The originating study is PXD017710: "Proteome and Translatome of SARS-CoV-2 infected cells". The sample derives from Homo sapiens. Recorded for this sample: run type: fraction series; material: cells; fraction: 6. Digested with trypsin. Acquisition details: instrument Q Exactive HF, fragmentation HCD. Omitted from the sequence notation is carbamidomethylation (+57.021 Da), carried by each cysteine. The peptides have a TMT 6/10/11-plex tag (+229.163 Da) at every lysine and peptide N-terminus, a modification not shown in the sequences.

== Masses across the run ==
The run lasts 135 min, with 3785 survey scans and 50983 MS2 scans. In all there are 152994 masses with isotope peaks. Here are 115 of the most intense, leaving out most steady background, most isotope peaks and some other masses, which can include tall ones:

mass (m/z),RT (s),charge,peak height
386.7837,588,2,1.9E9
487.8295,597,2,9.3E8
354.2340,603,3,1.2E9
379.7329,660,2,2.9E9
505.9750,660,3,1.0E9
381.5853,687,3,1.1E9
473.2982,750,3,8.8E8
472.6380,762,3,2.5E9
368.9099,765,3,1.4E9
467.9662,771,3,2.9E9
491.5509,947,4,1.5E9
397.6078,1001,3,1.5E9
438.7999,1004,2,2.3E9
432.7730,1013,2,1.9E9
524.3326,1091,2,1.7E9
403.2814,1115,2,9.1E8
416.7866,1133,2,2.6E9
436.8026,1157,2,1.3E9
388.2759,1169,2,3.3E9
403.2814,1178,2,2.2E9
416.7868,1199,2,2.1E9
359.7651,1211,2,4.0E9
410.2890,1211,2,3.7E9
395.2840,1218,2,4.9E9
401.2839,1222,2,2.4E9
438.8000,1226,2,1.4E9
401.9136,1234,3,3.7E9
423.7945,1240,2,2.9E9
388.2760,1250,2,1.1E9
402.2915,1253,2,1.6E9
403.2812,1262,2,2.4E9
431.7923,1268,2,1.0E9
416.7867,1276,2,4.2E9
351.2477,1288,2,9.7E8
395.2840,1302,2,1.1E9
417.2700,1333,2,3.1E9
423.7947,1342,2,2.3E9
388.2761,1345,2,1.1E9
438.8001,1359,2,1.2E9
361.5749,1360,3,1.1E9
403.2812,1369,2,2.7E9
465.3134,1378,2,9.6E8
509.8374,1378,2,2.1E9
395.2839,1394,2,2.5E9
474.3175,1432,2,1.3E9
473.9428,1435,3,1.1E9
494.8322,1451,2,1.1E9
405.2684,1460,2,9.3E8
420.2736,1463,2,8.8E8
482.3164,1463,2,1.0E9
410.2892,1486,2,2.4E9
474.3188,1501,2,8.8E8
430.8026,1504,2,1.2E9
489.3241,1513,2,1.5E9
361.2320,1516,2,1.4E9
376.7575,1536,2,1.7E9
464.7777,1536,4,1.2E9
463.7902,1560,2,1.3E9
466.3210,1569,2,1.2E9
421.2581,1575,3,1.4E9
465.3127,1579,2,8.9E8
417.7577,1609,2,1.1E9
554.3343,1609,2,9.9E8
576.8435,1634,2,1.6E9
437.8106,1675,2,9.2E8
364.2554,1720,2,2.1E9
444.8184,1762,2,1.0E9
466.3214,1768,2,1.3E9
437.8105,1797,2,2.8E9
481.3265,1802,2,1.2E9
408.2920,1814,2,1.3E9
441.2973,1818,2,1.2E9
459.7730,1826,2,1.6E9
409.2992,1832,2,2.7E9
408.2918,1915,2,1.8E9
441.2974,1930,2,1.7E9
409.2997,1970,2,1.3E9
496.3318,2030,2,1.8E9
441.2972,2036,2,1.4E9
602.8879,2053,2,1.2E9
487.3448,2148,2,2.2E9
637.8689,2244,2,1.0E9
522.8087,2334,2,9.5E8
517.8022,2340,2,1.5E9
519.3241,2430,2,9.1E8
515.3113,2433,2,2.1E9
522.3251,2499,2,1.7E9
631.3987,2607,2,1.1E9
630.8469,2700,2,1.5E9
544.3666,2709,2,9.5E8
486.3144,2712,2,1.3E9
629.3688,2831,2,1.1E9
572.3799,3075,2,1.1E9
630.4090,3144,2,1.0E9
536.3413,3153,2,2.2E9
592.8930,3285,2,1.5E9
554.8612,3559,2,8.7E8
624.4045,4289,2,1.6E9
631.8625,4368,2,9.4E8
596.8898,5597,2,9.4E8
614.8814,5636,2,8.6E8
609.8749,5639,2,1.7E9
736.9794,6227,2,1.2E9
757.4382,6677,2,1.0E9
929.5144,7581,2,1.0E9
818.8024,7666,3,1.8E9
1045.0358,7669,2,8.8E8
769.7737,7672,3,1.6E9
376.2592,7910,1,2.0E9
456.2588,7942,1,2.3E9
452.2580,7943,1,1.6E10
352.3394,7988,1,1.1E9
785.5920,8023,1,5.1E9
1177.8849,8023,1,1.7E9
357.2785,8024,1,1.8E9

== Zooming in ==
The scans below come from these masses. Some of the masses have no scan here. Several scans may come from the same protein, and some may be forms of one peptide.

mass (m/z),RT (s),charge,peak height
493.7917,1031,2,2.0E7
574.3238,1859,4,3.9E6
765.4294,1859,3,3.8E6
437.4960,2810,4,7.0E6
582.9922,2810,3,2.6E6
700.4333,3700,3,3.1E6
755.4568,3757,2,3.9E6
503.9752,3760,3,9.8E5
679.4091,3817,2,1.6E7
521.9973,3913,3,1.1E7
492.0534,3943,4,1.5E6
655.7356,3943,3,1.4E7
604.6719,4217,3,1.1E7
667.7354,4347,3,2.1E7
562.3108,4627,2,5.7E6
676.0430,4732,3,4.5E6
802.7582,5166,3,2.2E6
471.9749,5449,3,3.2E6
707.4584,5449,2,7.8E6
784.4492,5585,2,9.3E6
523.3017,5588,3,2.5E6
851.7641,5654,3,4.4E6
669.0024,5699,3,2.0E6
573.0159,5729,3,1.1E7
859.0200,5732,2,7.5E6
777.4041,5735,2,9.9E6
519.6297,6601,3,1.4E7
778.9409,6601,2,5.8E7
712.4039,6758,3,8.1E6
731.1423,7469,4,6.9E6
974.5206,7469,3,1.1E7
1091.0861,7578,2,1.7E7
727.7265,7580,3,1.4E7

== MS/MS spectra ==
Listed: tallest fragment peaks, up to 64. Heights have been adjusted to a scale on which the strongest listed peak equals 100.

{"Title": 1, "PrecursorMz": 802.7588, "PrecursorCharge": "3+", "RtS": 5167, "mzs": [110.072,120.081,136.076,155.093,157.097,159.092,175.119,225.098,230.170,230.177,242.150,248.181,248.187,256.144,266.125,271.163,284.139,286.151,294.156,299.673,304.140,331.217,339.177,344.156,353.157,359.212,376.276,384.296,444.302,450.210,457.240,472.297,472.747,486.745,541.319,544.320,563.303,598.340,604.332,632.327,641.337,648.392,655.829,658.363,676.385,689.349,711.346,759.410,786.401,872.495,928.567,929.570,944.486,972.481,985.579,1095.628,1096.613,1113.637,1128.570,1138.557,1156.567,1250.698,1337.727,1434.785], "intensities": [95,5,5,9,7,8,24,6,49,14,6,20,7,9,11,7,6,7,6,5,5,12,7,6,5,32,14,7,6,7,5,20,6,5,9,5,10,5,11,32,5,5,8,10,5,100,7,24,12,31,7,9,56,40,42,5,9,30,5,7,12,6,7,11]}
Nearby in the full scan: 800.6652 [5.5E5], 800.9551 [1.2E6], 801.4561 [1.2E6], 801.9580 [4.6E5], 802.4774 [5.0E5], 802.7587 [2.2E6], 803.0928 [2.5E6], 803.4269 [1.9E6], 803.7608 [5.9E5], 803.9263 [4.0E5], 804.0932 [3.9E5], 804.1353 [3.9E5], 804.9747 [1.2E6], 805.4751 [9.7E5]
Peak identities:
110.072  immonium H
159.092  immonium W
175.119  y1
225.098  int SH
230.170  whole tag
242.150  int QL
256.144  int PW-CO
266.125  int HQ
284.139  int PW
286.151  y2-NH3
331.217  a1
344.156  int TNQ
353.157  int SHQ
359.212  b1
444.302  a2
450.210  int PSHQ
457.240  int LTNQ
472.297  b2
544.320  y4
604.332  a3
632.327  b3
641.337  y5-NH3
658.363  y5
689.349  b4
711.346  b10 2+
759.410  y6
786.401  b5
872.495  y7
944.486  a6
972.481  b6
985.579  y8
1095.628  y9-H2O
1096.613  y9-NH3
1113.637  y9
1128.570  a8
1138.557  b8-H2O
1156.567  b8
1250.698  y10
1337.727  y11
1434.785  y12
Interpretation: ELCGPWPSHQLLTNQLQR
Confidence in the match: 99%
Source protein: THO complex subunit 5 (THOC5, Q13769)

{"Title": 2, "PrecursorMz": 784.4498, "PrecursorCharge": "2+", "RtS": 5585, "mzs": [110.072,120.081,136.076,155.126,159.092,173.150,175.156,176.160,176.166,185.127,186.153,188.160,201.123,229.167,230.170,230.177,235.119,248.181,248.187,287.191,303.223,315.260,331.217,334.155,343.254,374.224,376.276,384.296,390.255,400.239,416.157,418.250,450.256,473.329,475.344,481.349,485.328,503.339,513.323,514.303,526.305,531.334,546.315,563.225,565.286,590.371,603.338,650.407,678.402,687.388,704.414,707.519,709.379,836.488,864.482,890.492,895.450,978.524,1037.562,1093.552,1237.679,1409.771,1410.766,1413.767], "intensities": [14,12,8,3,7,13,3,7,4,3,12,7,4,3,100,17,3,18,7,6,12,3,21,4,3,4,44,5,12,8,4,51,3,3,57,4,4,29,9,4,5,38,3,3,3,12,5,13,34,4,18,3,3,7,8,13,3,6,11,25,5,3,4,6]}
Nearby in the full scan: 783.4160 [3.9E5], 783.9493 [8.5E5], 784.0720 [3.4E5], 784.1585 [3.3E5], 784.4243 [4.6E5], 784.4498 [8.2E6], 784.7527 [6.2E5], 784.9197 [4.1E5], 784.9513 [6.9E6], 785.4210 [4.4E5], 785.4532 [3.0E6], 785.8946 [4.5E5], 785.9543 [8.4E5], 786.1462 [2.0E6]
Peak identities:
120.081  immonium F
159.092  immonium W
201.123  int SI
230.170  whole tag
303.223  a1
331.217  b1
334.155  int FW
376.276  y1
390.255  a2
400.239  b2-H2O
416.157  int WND
418.250  b2
475.344  y2
503.339  a3
513.323  b3-H2O
531.334  b3
563.225  int FWND
590.371  y3
650.407  a4
678.402  b4
687.388  y4-NH3
704.414  y4
836.488  a5
864.482  b5
890.492  y5
978.524  b6
1037.562  y6
1093.552  b7
1237.679  y8
Interpretation: TSIFWNDVK
Confidence in the match: 99%
Source protein: Eukaryotic translation initiation factor 3 subunit B (EIF3B, P55884)

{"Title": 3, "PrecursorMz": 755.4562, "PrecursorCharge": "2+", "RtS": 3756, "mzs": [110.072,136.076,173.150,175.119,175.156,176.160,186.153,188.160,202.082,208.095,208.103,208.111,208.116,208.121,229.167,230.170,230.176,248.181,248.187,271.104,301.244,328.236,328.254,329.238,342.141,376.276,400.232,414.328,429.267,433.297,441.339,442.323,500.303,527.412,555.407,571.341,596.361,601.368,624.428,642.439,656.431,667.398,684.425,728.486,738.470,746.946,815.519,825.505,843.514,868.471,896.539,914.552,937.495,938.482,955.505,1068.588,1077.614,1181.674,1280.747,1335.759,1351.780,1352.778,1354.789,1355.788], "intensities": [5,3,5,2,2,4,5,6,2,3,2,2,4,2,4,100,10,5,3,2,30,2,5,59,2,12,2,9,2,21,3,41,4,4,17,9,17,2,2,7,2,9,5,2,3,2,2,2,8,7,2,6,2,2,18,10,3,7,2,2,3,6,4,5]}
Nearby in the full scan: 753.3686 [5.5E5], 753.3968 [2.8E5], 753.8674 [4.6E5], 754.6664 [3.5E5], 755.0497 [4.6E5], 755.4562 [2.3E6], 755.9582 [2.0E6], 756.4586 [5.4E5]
Peak identities:
136.076  immonium Y
202.082  int SN
230.170  whole tag
301.244  a1
329.238  b1
376.276  y1
414.328  a2
433.297  y2
442.323  b2
527.412  a3
555.407  b3
596.361  y3
624.428  b4-H2O
642.439  b4
667.398  y4
738.470  b5-H2O
746.946  parent-NH3 2+
815.519  a6
825.505  b6-H2O
843.514  b6
868.471  y6
896.539  b7-H2O
914.552  b7
937.495  y7-H2O
938.482  y7-NH3
955.505  y7
1068.588  y8
1077.614  b8
1181.674  y9
Interpretation: VIISNSAYGK
Confidence in the match: 99%
Source protein: Putative GTP-binding protein 6 (GTPBP6, O43824)

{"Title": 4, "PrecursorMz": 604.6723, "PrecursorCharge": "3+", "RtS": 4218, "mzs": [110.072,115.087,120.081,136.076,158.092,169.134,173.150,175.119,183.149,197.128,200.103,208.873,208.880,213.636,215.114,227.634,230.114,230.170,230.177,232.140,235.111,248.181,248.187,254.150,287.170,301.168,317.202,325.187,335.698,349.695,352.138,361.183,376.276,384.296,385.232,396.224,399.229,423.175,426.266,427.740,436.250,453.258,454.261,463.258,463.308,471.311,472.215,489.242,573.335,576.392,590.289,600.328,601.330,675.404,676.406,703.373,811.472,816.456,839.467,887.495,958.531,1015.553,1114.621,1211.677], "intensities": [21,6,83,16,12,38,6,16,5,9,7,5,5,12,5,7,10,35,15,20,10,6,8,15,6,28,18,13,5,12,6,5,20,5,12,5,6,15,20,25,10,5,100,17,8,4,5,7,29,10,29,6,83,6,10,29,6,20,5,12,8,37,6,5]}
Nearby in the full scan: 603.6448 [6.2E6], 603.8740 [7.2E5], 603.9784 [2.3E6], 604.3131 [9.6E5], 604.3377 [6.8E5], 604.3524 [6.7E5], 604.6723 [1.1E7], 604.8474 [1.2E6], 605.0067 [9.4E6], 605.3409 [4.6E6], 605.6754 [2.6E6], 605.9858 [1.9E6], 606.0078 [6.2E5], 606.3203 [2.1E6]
Peak identities:
110.072  immonium H
120.081  immonium F
158.092  y1-NH3
169.134  int PV-CO
175.119  y1
197.128  int PV
200.103  int GAA
215.114  y2-NH3
227.634  b2 2+
230.114  int TQ
230.170  whole tag
232.140  y2
254.150  int PVG
301.168  b3 2+
317.202  b1
325.187  int PVGA
349.695  b4 2+
361.183  y3
396.224  int PVGAA
399.229  b5 2+
426.266  a2
427.740  b6 2+
436.250  b2-H2O
454.261  b2
463.258  b7 2+
472.215  y4-NH3
489.242  y4
573.335  a3
590.289  y5
601.330  b3
703.373  y6
816.456  y7
887.495  y8
958.531  y9
1015.553  y10
1114.621  y11
1211.677  y12
Interpretation: SHFPVGAALLTQEGR
Confidence in the match: 99%
Source protein: Cytidine deaminase (CDA, P32320)

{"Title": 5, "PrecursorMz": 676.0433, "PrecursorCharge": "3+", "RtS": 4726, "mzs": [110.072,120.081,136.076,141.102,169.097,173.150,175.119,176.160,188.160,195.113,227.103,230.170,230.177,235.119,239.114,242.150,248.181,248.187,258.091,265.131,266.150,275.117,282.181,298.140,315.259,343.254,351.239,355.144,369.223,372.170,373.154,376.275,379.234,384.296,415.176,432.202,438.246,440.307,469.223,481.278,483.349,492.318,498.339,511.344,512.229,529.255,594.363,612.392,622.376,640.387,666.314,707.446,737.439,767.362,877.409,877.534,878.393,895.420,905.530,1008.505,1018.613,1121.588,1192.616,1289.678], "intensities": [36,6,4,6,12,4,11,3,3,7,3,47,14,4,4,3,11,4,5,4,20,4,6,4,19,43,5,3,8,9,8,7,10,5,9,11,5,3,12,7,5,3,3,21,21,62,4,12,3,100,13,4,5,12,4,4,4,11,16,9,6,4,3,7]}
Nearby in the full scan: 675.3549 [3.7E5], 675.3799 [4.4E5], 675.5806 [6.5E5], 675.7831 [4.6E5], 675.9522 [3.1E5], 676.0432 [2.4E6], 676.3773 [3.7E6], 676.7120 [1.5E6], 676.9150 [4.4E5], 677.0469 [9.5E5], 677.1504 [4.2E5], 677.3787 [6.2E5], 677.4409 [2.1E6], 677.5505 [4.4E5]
Peak identities:
110.072  immonium H
141.102  int PA-CO
169.097  int PA
175.119  y1
195.113  int PP
227.103  int EP
230.170  whole tag
235.119  int HP
239.114  int TH
242.150  int LQ
258.091  int PC
265.131  y4 2+
266.150  int PPA
282.181  int PAL
298.140  int PAE
315.259  a1
343.254  b1
355.144  int PPC
379.234  int PPAL
415.176  y3-NH3
432.202  y3
440.307  b2
483.349  a3
492.318  int PPALL
511.344  b3
512.229  y4-NH3
529.255  y4
612.392  a4
622.376  b4-H2O
640.387  b4
666.314  y5
737.439  b5
767.362  y6
877.409  y7-H2O
877.534  a7
878.393  y7-NH3
895.420  y7
905.530  b7
1008.505  y8
1018.613  b8
1121.588  y9
1192.616  y10
1289.678  y11
Interpretation: LPAEPPALLQTHPPCR
Confidence in the match: 99%
Source protein: A-kinase anchor protein 1, mitochondrial (AKAP1, Q92667)

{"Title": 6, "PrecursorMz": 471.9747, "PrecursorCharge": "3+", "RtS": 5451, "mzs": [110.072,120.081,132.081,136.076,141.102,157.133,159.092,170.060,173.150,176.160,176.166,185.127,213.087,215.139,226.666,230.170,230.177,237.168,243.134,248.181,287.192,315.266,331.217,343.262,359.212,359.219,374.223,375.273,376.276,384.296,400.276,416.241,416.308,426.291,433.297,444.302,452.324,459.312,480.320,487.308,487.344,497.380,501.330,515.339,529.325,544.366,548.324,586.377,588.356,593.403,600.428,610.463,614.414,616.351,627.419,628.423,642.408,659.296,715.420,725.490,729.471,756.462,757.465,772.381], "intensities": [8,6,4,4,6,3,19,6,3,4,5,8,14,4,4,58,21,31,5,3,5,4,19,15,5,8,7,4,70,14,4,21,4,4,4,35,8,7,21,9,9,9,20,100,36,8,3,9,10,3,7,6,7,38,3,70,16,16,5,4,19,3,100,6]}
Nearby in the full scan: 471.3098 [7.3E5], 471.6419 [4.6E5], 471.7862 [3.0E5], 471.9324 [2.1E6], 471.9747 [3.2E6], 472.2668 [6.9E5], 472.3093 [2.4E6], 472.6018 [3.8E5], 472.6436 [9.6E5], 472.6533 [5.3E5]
Peak identities:
157.133  int LA-CO
185.127  int LA
215.139  int LE-CO
230.170  whole tag
237.168  y2 2+
243.134  int LE
331.217  b1
376.276  y1
416.308  a2
426.291  b2-H2O
444.302  b2
487.344  a3
515.339  b3
544.366  y3
600.428  a4
628.423  b4
729.471  a5
757.465  b5
Interpretation: TLALELAPK
Confidence in the match: 99%
Source protein: Dehydrogenase/reductase SDR family member 2, mitochondrial (DHRS2, Q13268)

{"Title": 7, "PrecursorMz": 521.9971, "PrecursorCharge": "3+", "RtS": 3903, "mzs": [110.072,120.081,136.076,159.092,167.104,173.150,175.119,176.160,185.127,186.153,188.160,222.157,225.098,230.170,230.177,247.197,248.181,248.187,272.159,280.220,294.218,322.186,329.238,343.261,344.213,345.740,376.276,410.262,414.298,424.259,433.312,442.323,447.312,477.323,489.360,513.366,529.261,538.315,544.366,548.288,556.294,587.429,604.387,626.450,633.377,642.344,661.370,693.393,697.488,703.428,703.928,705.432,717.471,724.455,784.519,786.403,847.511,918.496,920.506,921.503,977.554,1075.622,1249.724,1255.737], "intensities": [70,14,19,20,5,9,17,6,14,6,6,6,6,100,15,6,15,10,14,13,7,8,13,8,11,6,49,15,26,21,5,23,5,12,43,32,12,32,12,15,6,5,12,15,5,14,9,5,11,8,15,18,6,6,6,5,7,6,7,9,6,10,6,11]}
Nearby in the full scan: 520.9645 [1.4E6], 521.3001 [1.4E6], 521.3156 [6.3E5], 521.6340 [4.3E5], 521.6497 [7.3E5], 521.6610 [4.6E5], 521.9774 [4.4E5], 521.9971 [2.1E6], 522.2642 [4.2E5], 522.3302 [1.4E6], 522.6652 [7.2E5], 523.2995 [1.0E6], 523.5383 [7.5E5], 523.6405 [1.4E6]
Peak identities:
230.170  whole tag
294.218  b1 2+
376.276  y1
424.259  b3 2+
489.360  y2
538.315  b5 2+
587.429  b1
604.387  y3
717.471  y4
847.511  b3
977.554  y6
1075.622  b5
Interpretation: KMEIDLK
Confidence in the match: 98%
Source protein: Myosin-10 (MYH10, P35580)

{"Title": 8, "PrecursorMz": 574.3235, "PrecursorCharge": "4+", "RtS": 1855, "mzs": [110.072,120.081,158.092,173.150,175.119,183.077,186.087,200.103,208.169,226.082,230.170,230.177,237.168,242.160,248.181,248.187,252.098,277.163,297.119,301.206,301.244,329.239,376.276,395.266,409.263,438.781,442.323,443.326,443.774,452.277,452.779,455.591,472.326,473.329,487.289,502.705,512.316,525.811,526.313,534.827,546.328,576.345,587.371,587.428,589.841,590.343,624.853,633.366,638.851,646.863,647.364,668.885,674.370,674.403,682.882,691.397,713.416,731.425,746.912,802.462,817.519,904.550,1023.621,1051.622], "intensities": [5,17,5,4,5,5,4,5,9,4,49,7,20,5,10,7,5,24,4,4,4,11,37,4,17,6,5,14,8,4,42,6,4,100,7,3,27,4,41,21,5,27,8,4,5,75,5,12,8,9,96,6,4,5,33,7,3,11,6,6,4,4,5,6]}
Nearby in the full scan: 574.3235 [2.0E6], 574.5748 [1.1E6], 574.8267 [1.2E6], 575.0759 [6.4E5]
Peak identities:
120.081  immonium F
158.092  int NA-CO
186.087  int NA
200.103  int AQ
230.170  whole tag
237.168  y2 2+
376.276  y1
409.263  b3 2+
443.774  b4-H2O 2+
452.779  b4 2+
473.329  y2
526.313  b5 2+
587.371  y3
587.428  b1
590.343  b6 2+
638.851  b7-NH3 2+
647.364  b7 2+
674.370  b8-NH3 2+
674.403  y4
682.882  b8 2+
713.416  y5-H2O
731.425  y5
746.912  b9 2+
802.462  y6
817.519  b3
904.550  b4
1023.621  a5
1051.622  b5
Interpretation: KTESFQNAQAGSNPK
Confidence in the match: 99%
Source protein: A-kinase anchor protein 1, mitochondrial (AKAP1, Q92667)

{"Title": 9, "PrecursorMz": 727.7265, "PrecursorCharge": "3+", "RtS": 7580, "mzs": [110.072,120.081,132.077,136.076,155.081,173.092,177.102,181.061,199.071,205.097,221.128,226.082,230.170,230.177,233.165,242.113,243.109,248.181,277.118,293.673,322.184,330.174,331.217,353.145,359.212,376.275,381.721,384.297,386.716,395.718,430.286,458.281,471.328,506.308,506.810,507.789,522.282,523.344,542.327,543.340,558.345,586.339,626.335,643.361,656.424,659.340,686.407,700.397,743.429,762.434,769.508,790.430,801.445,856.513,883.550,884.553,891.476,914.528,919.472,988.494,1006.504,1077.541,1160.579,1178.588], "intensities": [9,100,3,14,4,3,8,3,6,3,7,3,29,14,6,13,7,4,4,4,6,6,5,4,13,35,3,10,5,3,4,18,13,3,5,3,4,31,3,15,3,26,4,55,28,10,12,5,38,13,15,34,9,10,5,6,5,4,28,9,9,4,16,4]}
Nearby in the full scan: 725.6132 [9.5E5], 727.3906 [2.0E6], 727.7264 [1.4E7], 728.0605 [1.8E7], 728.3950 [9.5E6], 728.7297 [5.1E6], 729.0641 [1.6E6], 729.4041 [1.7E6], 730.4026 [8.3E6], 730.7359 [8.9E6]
Peak identities:
120.081  immonium F
136.076  immonium Y
155.081  int AT-H2O
173.092  int AT
177.102  int GF-CO
205.097  int GF
230.170  whole tag
277.118  int FE
331.217  a1
359.212  b1
376.275  y1
430.286  a2
458.281  b2
523.344  y2
558.345  a3
586.339  b3
626.335  b4-NH3
643.361  b4
686.407  y3
743.429  y4
762.434  a5
790.430  b5
856.513  y5
891.476  a6
919.472  b6
988.494  b7-H2O
1006.504  b7
1077.541  b8
1160.579  b9-H2O
1178.588  b9
Interpretation: EVQGFESATFLGYFK
Confidence in the match: 99%
Source protein: Gelsolin (GSN, P06396)

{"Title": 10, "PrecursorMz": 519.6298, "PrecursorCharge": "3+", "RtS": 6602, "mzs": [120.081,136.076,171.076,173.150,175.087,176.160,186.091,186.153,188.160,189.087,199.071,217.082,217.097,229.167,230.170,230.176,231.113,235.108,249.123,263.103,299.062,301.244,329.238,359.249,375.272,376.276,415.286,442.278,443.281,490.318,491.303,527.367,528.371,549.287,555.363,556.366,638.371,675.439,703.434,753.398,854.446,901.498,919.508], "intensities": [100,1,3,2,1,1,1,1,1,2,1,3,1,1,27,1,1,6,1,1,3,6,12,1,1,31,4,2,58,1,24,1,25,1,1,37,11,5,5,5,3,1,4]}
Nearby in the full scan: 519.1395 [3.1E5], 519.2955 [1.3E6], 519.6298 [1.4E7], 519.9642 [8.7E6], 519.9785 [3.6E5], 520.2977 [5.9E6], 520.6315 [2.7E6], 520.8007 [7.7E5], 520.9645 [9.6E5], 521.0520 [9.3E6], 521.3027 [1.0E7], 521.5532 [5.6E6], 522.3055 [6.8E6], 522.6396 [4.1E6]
Peak identities:
120.081  immonium F
189.087  int TD-CO
199.071  int TD-H2O
217.082  int TD
230.170  whole tag
231.113  int FT-H2O
235.108  int DF-CO
249.123  int FT
263.103  int DF
301.244  a1
329.238  b1
359.249  y1-NH3
376.276  y1
415.286  a2
443.281  b2
491.303  y2
528.371  a3
549.287  y7-NH3 2+
556.366  b3
638.371  y3
675.439  a4
703.434  b4
753.398  y4
854.446  y5
901.498  b6-H2O
919.508  b6
Interpretation: VNLFTDFDK
Confidence in the match: 99%
Source protein: Eukaryotic translation initiation factor 3 subunit B (EIF3B, P55884)

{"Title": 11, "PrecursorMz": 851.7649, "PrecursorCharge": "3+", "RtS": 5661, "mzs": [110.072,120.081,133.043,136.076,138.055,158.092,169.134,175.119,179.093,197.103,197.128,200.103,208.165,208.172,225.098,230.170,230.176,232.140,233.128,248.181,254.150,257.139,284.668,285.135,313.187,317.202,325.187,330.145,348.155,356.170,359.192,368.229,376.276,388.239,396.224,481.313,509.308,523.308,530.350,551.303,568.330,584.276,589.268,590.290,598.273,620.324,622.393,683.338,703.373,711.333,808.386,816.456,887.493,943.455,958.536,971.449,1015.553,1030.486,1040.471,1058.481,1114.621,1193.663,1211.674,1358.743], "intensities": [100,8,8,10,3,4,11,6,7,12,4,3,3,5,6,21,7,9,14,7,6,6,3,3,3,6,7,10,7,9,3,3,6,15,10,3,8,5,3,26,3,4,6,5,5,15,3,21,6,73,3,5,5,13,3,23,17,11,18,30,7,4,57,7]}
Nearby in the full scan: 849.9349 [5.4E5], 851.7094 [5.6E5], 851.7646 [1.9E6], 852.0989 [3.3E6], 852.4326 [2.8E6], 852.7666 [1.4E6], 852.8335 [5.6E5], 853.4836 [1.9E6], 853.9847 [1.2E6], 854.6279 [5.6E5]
Relative to scan 4, this peptide measures about 741.28 Da heavier. Shared peaks include that scan's y5, y6, y7, y8, y9, y10, y11 and y12. Moved by the same mass, divided by the ion's charge: that scan's b2 2+ to 598.273 (b8 2+ here).
Peak identities:
110.072  immonium H
120.081  immonium F
133.043  immonium C(cam)
136.076  immonium Y
158.092  y1-NH3
169.134  int PV-CO
175.119  y1
197.103  int SH-CO
197.128  int PV
200.103  int GAA
225.098  int SH
230.170  whole tag
232.140  y2
254.150  int PVG
257.139  int HF-CO
285.135  int HF
313.187  int GAAL
317.202  b1
325.187  int PVGA
330.145  int PYS-H2O
348.155  int PYS
388.239  b2
396.224  int PVGAA
509.308  int PVGAAL
523.308  a3
551.303  b3
589.268  b8-H2O 2+
590.290  y5
598.273  b8 2+
683.338  a4
703.373  y6
711.333  b4
808.386  b5
816.456  y7
887.493  y8
943.455  a6
958.536  y9
971.449  b6
1015.553  y10
1030.486  a7
1040.471  b7-H2O
1058.481  b7
1114.621  y11
1193.663  y12-H2O
1211.674  y12
1358.743  y13
Interpretation: SAYCPYSHFPVGAALLTQEGR
Confidence in the match: 99%
Source protein: Cytidine deaminase (CDA, P32320)

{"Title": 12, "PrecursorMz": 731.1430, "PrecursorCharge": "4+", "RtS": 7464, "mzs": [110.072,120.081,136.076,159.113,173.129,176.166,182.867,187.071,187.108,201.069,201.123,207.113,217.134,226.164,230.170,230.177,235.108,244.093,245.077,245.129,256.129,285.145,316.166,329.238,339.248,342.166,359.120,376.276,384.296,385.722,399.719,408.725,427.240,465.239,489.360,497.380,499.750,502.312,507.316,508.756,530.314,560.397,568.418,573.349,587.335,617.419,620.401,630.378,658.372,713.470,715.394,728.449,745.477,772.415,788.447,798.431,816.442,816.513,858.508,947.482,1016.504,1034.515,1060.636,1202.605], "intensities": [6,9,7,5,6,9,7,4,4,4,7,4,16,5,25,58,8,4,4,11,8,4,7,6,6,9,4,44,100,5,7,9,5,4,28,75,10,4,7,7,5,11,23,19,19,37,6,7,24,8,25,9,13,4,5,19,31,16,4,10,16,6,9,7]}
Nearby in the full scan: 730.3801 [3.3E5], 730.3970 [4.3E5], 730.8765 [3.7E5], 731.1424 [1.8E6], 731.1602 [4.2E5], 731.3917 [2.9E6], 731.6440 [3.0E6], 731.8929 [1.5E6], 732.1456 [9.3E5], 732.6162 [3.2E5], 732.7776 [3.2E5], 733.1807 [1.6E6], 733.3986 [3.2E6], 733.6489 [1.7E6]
Peak identities:
120.081  immonium F
230.170  whole tag
316.166  int PFA
329.238  b1
359.120  int DEN
376.276  y1
489.360  y2
530.314  b3
560.397  y3
587.335  b4
617.419  y4
630.378  a5
658.372  b5
715.394  b6
728.449  y5-NH3
745.477  y5
788.447  a7
798.431  b7-H2O
816.442  b7
816.513  y6
947.482  b8
1016.504  b9-H2O
1034.515  b9
1060.636  y8
1202.605  b11-H2O
Interpretation: VSNGAGTMSVSLVADENPFAQGALK
Confidence in the match: 99%
Source protein: Gelsolin (GSN, P06396)

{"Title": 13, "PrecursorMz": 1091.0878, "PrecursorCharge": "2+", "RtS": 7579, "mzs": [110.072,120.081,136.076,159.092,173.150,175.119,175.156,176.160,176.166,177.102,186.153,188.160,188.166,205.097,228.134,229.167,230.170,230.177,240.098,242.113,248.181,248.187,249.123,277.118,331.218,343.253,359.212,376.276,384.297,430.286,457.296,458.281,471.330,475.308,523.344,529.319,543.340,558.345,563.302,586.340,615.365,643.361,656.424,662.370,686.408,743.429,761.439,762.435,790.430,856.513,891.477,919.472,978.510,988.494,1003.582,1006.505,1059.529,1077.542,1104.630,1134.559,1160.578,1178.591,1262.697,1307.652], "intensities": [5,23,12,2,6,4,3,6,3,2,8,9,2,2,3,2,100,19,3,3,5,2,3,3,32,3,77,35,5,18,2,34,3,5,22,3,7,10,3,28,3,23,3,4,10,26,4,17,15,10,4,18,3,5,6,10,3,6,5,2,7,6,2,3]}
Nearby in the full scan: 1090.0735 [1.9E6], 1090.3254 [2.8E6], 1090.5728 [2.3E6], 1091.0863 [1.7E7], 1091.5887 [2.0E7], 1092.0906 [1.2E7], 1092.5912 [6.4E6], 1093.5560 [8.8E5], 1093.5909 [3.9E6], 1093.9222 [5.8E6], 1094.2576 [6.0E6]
The same neutral mass as scan 9, in a different charge state and at about the same time. Shared peaks include scan 9's b7, b8, b9, y1, y2, y3, y4 and y5.
Peak identities:
120.081  immonium F
136.076  immonium Y
177.102  int GF-CO
205.097  int GF
228.134  int VQ
230.170  whole tag
249.123  int TF
277.118  int FE
331.218  a1
359.212  b1
376.276  y1
430.286  a2
458.281  b2
523.344  y2
558.345  a3
586.340  b3
615.365  a4
643.361  b4
686.408  y3
743.429  y4
762.435  a5
790.430  b5
856.513  y5
891.477  a6
919.472  b6
978.510  a7
988.494  b7-H2O
1003.582  y6
1006.505  b7
1059.529  b8-H2O
1077.542  b8
1104.630  y7
1160.578  b9-H2O
1178.591  b9
1262.697  y9
1307.652  b10-H2O
Interpretation: EVQGFESATFLGYFK
Confidence in the match: 99%
Source protein: Gelsolin (GSN, P06396)

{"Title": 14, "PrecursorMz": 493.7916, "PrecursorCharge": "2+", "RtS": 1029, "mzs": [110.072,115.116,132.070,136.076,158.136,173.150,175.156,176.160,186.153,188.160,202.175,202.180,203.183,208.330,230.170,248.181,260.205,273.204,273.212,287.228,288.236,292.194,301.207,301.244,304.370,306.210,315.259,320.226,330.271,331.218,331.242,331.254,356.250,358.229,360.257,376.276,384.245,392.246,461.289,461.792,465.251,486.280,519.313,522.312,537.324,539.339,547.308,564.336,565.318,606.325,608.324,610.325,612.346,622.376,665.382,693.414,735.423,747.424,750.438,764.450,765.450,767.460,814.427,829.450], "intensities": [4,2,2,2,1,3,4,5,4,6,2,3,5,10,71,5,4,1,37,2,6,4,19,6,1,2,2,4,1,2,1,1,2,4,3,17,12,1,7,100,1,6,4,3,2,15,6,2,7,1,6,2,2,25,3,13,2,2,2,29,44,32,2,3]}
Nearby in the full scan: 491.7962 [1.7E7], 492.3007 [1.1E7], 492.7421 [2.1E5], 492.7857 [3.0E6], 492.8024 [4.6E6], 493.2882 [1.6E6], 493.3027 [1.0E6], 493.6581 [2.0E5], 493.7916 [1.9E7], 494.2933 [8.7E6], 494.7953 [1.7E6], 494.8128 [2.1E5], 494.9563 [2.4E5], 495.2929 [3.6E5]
Peak identities: -
Interpretation: not identified

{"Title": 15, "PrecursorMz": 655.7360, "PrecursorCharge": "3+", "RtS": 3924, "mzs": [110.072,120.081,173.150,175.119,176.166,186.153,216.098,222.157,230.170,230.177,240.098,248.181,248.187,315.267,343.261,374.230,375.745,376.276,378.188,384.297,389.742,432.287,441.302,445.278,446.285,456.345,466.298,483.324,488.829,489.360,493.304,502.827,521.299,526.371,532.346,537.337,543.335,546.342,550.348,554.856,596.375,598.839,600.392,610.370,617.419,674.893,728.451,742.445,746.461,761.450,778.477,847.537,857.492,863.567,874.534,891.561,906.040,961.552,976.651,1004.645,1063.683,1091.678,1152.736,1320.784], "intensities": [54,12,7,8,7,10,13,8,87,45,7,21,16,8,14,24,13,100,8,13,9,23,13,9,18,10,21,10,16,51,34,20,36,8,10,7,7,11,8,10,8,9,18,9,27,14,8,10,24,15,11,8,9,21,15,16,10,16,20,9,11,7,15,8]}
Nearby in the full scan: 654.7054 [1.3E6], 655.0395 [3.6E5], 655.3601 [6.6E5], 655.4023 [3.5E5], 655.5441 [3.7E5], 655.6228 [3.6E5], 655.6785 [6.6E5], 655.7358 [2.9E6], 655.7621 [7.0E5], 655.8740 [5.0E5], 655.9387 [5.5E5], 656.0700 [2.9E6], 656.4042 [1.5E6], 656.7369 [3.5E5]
Peak identities:
230.170  whole tag
376.276  y1
389.742  b5 2+
446.285  b6 2+
466.298  b2-NH3
483.324  b2
489.360  y2
502.827  b7 2+
537.337  b8-H2O 2+
546.342  b8 2+
600.392  y3-NH3
610.370  b9 2+
617.419  y3
674.893  b10 2+
728.451  y4-H2O
746.461  y4
761.450  b5-NH3
778.477  b5
857.492  y5-NH3
863.567  a6
891.561  b6
961.552  y6
976.651  a7
1004.645  b7
1063.683  a8
1091.678  b8
Interpretation: PRPPTLLSQEQIK
Confidence in the match: 99%
Source protein: Eukaryotic translation initiation factor 3 subunit B (EIF3B, P55884)

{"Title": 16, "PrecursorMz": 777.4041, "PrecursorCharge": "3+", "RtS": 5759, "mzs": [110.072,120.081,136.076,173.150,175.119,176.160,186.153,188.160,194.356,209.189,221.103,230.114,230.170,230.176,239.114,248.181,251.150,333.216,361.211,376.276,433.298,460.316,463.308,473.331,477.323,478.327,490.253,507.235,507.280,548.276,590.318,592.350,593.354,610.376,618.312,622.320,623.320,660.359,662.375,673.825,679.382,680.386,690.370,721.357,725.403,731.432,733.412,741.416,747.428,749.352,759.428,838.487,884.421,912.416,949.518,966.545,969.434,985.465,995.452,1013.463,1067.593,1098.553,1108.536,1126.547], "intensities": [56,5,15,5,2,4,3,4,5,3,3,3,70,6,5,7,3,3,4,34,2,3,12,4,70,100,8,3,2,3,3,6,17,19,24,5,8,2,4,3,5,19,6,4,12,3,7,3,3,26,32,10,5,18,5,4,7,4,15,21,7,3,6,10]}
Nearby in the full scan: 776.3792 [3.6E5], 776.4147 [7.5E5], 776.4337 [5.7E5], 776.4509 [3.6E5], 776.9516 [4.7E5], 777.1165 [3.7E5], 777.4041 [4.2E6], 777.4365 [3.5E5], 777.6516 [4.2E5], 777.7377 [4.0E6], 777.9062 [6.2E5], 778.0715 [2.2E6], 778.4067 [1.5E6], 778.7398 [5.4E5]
Peak identities:
110.072  immonium H
120.081  immonium F
136.076  immonium Y
221.103  int HT-H2O
230.114  int TQ
230.170  whole tag
239.114  int HT
251.150  int LH
333.216  a1
361.211  b1
376.276  y1
463.308  y2
490.253  b2
590.318  a3
593.354  y3-NH3
610.376  y3
618.312  b3
673.825  b9-H2O 2+
721.357  a4
725.403  y4
749.352  b4
838.487  y5
884.421  a5
912.416  b5
949.518  y6-NH3
966.545  y6
985.465  a6
995.452  b6-H2O
1013.463  b6
1067.593  y7
1098.553  a7
1108.536  b7-H2O
1126.547  b7
Interpretation: MEQMYTLHTQLDFSK
Confidence in the match: 99%
Source protein: Rho guanine nucleotide exchange factor 16 (ARHGEF16, Q5VV41)

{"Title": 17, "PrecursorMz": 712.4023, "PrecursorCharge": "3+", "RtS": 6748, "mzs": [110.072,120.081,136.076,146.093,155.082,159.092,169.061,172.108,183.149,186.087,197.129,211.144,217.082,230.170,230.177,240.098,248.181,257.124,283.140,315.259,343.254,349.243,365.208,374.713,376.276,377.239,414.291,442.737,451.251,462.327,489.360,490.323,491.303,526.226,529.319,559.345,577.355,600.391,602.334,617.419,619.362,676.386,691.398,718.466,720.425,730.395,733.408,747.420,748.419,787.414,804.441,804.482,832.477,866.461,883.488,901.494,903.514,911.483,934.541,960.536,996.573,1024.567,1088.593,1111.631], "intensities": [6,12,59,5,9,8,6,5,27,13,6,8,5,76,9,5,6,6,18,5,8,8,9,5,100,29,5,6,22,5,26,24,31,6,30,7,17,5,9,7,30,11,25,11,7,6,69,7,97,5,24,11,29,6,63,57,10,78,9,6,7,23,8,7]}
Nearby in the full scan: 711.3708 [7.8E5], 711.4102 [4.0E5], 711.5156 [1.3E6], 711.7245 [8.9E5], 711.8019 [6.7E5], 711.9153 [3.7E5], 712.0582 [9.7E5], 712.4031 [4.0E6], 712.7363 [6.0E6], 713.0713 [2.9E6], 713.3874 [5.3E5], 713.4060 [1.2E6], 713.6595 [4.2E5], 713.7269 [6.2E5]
Peak identities:
120.081  immonium F
136.076  immonium Y
155.082  int PG
183.149  int IP-CO
186.087  int GQ
211.144  int IP
230.170  whole tag
257.124  int QQ
283.140  int PGQ
349.243  a1
365.208  y4-H2O 2+
376.276  y1
377.239  b1
442.737  y6-NH3 2+
451.251  y6 2+
462.327  a2
490.323  b2
491.303  y2
526.226  int PGQQD
559.345  b3-H2O
577.355  b3
602.334  y3-NH3
619.362  y3
691.398  b4
720.425  a5
747.420  y4
748.419  b5
787.414  y5-NH3
804.441  y5
883.488  y6-H2O
901.494  y6
911.483  b6
996.573  y7-H2O
1024.567  b7
1111.631  y8
Interpretation: FLSNGYIPIPGQQDK
Confidence in the match: 99%
Source protein: Myosin-10 (MYH10, P35580)

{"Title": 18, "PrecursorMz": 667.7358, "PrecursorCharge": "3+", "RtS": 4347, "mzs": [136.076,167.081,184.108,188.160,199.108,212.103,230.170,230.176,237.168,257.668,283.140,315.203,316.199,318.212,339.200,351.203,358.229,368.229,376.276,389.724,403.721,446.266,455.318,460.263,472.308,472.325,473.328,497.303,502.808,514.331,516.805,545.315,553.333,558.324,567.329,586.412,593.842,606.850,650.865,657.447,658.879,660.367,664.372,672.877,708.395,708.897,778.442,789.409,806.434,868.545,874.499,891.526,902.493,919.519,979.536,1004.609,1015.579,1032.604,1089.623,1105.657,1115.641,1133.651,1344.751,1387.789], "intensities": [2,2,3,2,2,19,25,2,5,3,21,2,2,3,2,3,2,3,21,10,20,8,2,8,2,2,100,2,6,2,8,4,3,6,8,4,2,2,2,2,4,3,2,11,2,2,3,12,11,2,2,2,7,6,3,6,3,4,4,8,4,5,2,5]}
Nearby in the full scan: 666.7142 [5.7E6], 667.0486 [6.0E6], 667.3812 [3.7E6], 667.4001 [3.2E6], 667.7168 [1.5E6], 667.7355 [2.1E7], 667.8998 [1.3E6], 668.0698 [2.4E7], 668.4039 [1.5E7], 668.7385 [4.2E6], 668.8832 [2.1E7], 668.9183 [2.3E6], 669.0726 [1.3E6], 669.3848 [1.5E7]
Peak identities:
136.076  immonium Y
184.108  int PN-CO
199.108  int TP
212.103  int PN
230.170  whole tag
237.168  y2 2+
257.668  b2 2+
283.140  int PNA
339.200  b3 2+
358.229  b1
376.276  y1
403.721  b4 2+
455.318  y2-H2O
460.263  b5 2+
473.328  y2
497.303  b2-NH3
514.331  b2
516.805  b6 2+
558.324  b7-H2O 2+
567.329  b7 2+
586.412  y3
606.850  b8-H2O 2+
657.447  y4
660.367  b3-NH3
672.877  b9 2+
708.395  b10 2+
708.897  b10 2+ isotope
778.442  a4
789.409  b4-NH3
806.434  b4
868.545  y6
891.526  a5
902.493  b5-NH3
919.519  b5
1004.609  a6
1015.579  b6-NH3
1032.604  b6
1105.657  a7
1115.641  b7-H2O
1133.651  b7
1344.751  b9
Interpretation: QRYEILTPNAIPK
Confidence in the match: 99%
Source protein: Myosin-10 (MYH10, P35580) (or a close relative)

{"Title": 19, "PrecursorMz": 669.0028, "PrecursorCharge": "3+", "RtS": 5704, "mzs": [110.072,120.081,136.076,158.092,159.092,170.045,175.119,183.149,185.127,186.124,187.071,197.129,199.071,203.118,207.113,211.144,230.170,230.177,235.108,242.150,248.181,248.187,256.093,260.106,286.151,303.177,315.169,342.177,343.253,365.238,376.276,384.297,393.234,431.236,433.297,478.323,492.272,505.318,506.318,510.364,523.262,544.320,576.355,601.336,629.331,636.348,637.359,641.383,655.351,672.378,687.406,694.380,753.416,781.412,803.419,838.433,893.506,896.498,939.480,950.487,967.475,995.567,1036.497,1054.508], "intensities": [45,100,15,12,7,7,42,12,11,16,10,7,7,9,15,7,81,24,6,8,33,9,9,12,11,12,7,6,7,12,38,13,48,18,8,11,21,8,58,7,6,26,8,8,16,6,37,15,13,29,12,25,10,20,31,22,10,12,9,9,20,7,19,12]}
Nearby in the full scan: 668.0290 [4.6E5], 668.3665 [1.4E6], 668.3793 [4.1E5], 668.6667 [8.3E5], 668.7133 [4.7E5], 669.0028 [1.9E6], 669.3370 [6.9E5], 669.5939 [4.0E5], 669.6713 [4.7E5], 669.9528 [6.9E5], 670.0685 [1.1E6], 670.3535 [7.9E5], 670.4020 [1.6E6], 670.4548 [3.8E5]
Peak identities:
120.081  immonium F
136.076  immonium Y
158.092  y1-NH3
175.119  y1
187.071  int GE
207.113  int SF-CO
230.170  whole tag
235.108  int SF
242.150  int QL
260.106  int MQ
286.151  y2-NH3
303.177  y2
365.238  a1
393.234  b1
431.236  y3
478.323  a2
506.318  b2
544.320  y4
637.359  b3
655.351  y5-NH3
672.378  y5
694.380  b4
753.416  a5
781.412  b5
803.419  y6
838.433  b6
939.480  a7
950.487  y7
967.475  b7
1036.497  b8-H2O
1054.508  b8
Interpretation: YIMGSGESFMQLQQR isolated at M+1
Confidence in the match: 99%
Source protein: Putative GTP-binding protein 6 (GTPBP6, O43824)

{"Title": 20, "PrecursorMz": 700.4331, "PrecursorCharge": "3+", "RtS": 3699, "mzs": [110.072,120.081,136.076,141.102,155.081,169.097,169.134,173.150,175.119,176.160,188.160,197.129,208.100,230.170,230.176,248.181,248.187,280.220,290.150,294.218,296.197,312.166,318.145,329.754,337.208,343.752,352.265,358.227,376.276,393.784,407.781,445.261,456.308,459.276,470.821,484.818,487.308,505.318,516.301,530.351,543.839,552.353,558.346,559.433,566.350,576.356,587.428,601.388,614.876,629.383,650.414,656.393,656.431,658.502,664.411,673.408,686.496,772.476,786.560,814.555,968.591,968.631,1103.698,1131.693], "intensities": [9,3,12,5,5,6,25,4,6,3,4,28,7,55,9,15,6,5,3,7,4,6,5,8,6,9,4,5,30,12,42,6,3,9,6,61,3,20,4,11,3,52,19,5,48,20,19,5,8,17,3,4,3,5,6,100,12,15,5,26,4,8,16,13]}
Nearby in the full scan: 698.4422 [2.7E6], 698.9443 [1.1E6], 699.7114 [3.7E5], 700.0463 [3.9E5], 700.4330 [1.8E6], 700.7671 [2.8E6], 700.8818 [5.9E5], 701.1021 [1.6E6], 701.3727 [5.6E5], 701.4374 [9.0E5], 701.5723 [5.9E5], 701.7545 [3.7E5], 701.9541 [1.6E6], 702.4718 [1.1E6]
Peak identities:
136.076  immonium Y
141.102  int PA-CO
155.081  int PG
169.097  int PA
169.134  int PV-CO
197.129  int PV
230.170  whole tag
294.218  b1 2+
296.197  int PVV
318.145  int PGY
337.208  y4 2+
343.752  b2 2+
376.276  y1
407.781  b3 2+
456.308  b4 2+
484.818  b5 2+
487.308  y2-H2O
505.318  y2
558.346  y3-H2O
559.433  a1
566.350  b6 2+
576.356  y3
587.428  b1
614.876  b7 2+
658.502  a2
664.411  b8 2+
673.408  y4
686.496  b2
772.476  y5
786.560  a3
814.555  b3
968.591  y7
968.631  b5
1103.698  a6
1131.693  b6
Interpretation: KVQPGYPVVPAEK
Confidence in the match: 99%
Source protein: A-kinase anchor protein 1, mitochondrial (AKAP1, Q92667)

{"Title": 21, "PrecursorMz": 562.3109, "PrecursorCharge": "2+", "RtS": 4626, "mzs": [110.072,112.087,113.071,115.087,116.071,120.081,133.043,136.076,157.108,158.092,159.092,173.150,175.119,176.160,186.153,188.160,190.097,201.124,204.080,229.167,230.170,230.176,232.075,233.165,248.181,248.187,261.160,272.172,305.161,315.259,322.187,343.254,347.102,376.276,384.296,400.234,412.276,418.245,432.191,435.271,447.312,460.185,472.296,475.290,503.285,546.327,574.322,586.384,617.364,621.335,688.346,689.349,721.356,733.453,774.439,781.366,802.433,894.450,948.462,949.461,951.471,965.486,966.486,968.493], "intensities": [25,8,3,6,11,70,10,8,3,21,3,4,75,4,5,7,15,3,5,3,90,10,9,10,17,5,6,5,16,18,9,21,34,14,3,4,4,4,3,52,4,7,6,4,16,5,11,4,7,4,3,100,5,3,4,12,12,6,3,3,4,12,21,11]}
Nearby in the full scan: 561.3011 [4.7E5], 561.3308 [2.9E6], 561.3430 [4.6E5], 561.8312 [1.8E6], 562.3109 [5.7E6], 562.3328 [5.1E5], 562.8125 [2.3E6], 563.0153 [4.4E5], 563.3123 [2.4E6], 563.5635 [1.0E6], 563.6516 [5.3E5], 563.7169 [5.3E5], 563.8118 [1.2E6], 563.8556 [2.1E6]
Peak identities:
112.087  immonium R-NH3
120.081  immonium F
133.043  immonium C(cam)
157.108  y1-H2O
158.092  y1-NH3
175.119  y1
204.080  int CA-CO
230.170  whole tag
232.075  int CA
233.165  int LF-CO
261.160  int LF
305.161  y2-NH3
315.259  a1
322.187  y2
343.254  b1
347.102  int CAD
418.245  y3-NH3
435.271  y3
460.185  int CADL
475.290  a2
503.285  b2
546.327  a3
574.322  b3
621.335  y5
689.349  b4
774.439  a5
781.366  y6
802.433  b5
Interpretation: LCADLFR
Confidence in the match: 60%
Other contenders: ICADLFR (prob. 40%)
The I/L forms fit the peaks equally well.
Source protein: Heat shock 70 kDa protein 1-like (HSPA1L, P34931) (or a close relative)

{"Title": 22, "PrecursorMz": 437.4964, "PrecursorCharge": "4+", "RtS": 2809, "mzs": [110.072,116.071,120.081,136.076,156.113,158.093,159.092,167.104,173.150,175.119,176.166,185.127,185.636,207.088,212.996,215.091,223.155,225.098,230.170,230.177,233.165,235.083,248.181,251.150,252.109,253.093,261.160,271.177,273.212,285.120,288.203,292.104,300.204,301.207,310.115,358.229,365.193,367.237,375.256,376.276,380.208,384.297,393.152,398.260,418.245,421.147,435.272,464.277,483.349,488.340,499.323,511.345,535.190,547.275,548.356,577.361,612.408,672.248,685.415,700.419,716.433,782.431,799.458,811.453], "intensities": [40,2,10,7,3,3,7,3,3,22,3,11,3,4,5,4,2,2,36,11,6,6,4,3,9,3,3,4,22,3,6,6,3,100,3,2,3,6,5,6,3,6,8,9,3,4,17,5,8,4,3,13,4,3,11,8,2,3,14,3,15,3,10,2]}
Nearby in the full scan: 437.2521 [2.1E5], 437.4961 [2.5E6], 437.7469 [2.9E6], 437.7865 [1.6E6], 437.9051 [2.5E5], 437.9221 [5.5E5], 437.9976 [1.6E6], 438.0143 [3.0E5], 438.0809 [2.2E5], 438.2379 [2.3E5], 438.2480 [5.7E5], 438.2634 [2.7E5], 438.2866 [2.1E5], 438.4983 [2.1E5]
Peak identities:
110.072  immonium H
120.081  immonium F
158.093  y1-NH3
175.119  y1
223.155  int HL-CO
225.098  int DH-CO
230.170  whole tag
233.165  int LF-CO
251.150  int HL
252.109  int HN
253.093  int DH
261.160  int LF
271.177  y2-NH3
273.212  a1
288.203  y2
301.207  b1
310.115  int GDH
365.193  int NHL
398.260  b2
418.245  y3-NH3
435.272  y3
483.349  a3
511.345  b3
548.356  y4
685.415  y5
782.431  y6-NH3
799.458  y6
811.453  b6
Interpretation: APLQGDHNHLFIR
Confidence in the match: 99%
Source protein: RNA polymerase-associated protein LEO1 (LEO1, Q8WVC0)

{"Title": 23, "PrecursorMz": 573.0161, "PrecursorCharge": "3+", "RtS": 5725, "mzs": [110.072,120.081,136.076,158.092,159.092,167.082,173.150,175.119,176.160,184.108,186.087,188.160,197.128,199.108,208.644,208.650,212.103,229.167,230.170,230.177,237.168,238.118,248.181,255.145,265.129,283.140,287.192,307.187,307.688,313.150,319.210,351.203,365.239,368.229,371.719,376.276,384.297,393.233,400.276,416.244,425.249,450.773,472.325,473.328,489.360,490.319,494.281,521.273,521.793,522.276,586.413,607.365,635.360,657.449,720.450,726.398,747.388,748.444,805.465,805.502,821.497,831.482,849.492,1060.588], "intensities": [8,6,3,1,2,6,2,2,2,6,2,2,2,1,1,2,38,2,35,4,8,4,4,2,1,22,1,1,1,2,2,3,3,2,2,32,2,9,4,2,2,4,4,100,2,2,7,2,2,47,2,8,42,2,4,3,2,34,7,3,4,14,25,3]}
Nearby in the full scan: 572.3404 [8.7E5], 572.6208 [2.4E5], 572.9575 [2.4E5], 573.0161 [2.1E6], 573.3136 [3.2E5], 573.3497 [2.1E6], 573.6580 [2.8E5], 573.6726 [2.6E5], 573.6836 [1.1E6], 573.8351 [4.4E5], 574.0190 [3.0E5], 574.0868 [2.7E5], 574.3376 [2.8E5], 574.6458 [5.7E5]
Compared with scan 18, this peptide measures about 284.16 Da lighter. Recurring here: that scan's y1, y2, y2 2+, y3 and y4. Shifted by that mass: scan 18's b4 to 522.276 (b2 here), b5 to 635.360 (b3 here), b6 to 748.444 (b4 here), b7 to 849.492 (b5 here), b9 to 1060.588 (b7 here).
Peak identities:
136.076  immonium Y
158.092  int NA-CO
184.108  int PN-CO
186.087  int NA
199.108  int TP
212.103  int PN
230.170  whole tag
237.168  y2 2+
283.140  int PNA
313.150  int TPN
365.239  a1
376.276  y1
393.233  b1
473.328  y2
494.281  a2
522.276  b2
586.413  y3
607.365  a3
635.360  b3
657.449  y4
720.450  a4
748.444  b4
821.497  a5
831.482  b5-H2O
849.492  b5
1060.588  b7
Interpretation: YEILTPNAIPK
Confidence in the match: 99%
Source protein: Myosin-10 (MYH10, P35580) (or a close relative)

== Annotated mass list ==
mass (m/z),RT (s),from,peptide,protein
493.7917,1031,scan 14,unassigned,-
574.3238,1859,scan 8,KTESFQNAQAGSNPK,AKAP1
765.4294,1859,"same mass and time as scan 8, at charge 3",KTESFQNAQAGSNPK,AKAP1
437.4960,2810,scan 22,APLQGDHNHLFIR,LEO1
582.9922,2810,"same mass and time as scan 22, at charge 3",APLQGDHNHLFIR,LEO1
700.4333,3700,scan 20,KVQPGYPVVPAEK,AKAP1
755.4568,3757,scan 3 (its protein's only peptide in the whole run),VIISNSAYGK,GTPBP6 (rests on one peptide)
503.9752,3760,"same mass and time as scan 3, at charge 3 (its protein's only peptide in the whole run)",VIISNSAYGK,GTPBP6 (rests on one peptide)
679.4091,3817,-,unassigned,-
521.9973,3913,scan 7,KMEIDLK,MYH10
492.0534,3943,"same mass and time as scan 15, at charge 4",PRPPTLLSQEQIK,EIF3B
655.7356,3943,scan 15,PRPPTLLSQEQIK,EIF3B
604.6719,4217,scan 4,SHFPVGAALLTQEGR,CDA
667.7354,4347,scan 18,QRYEILTPNAIPK,MYH10 (or a close relative)
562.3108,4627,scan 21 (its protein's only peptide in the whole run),LCADLFR (I or L uncertain),HSPA1L (or a close relative) (rests on one peptide)
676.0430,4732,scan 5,LPAEPPALLQTHPPCR,AKAP1
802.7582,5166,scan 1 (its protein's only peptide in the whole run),ELCGPWPSHQLLTNQLQR,THOC5 (rests on one peptide)
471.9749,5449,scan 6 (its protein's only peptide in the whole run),TLALELAPK,DHRS2 (rests on one peptide)
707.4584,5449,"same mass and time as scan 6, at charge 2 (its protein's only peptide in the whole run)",TLALELAPK,DHRS2 (rests on one peptide)
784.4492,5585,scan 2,TSIFWNDVK,EIF3B
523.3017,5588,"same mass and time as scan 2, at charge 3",TSIFWNDVK,EIF3B
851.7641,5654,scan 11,SAYCPYSHFPVGAALLTQEGR,CDA
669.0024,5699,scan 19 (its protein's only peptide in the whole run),YIMGSGESFMQLQQR isolated at M+1,GTPBP6 (rests on one peptide)
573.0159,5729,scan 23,YEILTPNAIPK,MYH10 (or a close relative)
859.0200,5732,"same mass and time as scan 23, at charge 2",YEILTPNAIPK,MYH10 (or a close relative)
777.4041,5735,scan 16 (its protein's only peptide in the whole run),MEQMYTLHTQLDFSK,ARHGEF16 (rests on one peptide)
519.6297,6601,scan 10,VNLFTDFDK,EIF3B
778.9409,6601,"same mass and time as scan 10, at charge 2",VNLFTDFDK,EIF3B
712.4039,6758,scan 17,FLSNGYIPIPGQQDK,MYH10
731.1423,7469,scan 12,VSNGAGTMSVSLVADENPFAQGALK,GSN
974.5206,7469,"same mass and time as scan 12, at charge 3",VSNGAGTMSVSLVADENPFAQGALK,GSN
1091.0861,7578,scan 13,EVQGFESATFLGYFK,GSN
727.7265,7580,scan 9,EVQGFESATFLGYFK,GSN

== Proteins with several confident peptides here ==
- Scans 2, 10 and 15: 3 peptides of Eukaryotic translation initiation factor 3 subunit B (EIF3B, P55884). These scans cover residues 263-271, 316-324 and 706-718 of its 814 residues.
- Scans 3 and 19: 2 peptides of Putative GTP-binding protein 6 (GTPBP6, O43824). These scans cover residues 248-262 and 500-509 of its 516 residues.
- Scans 4 and 11: 2 peptides of Cytidine deaminase (CDA, P32320). These scans cover residues 28-48 of its 146 residues.
- Scans 5, 8 and 20: 3 peptides of A-kinase anchor protein 1, mitochondrial (AKAP1, Q92667). These scans cover residues 88-103, 177-189 and 589-603 of its 903 residues.
- Scans 7, 17, 18 and 23: 4 peptides of Myosin-10 (MYH10, P35580). These scans cover residues 309-323, 726-738 and 1621-1627 of its 1976 residues. 2 of the peptides could also come from a close relative.
- Scans 9, 12 and 13: 2 peptides of Gelsolin (GSN, P06396). These scans cover residues 148-162 and 303-327 of its 782 residues.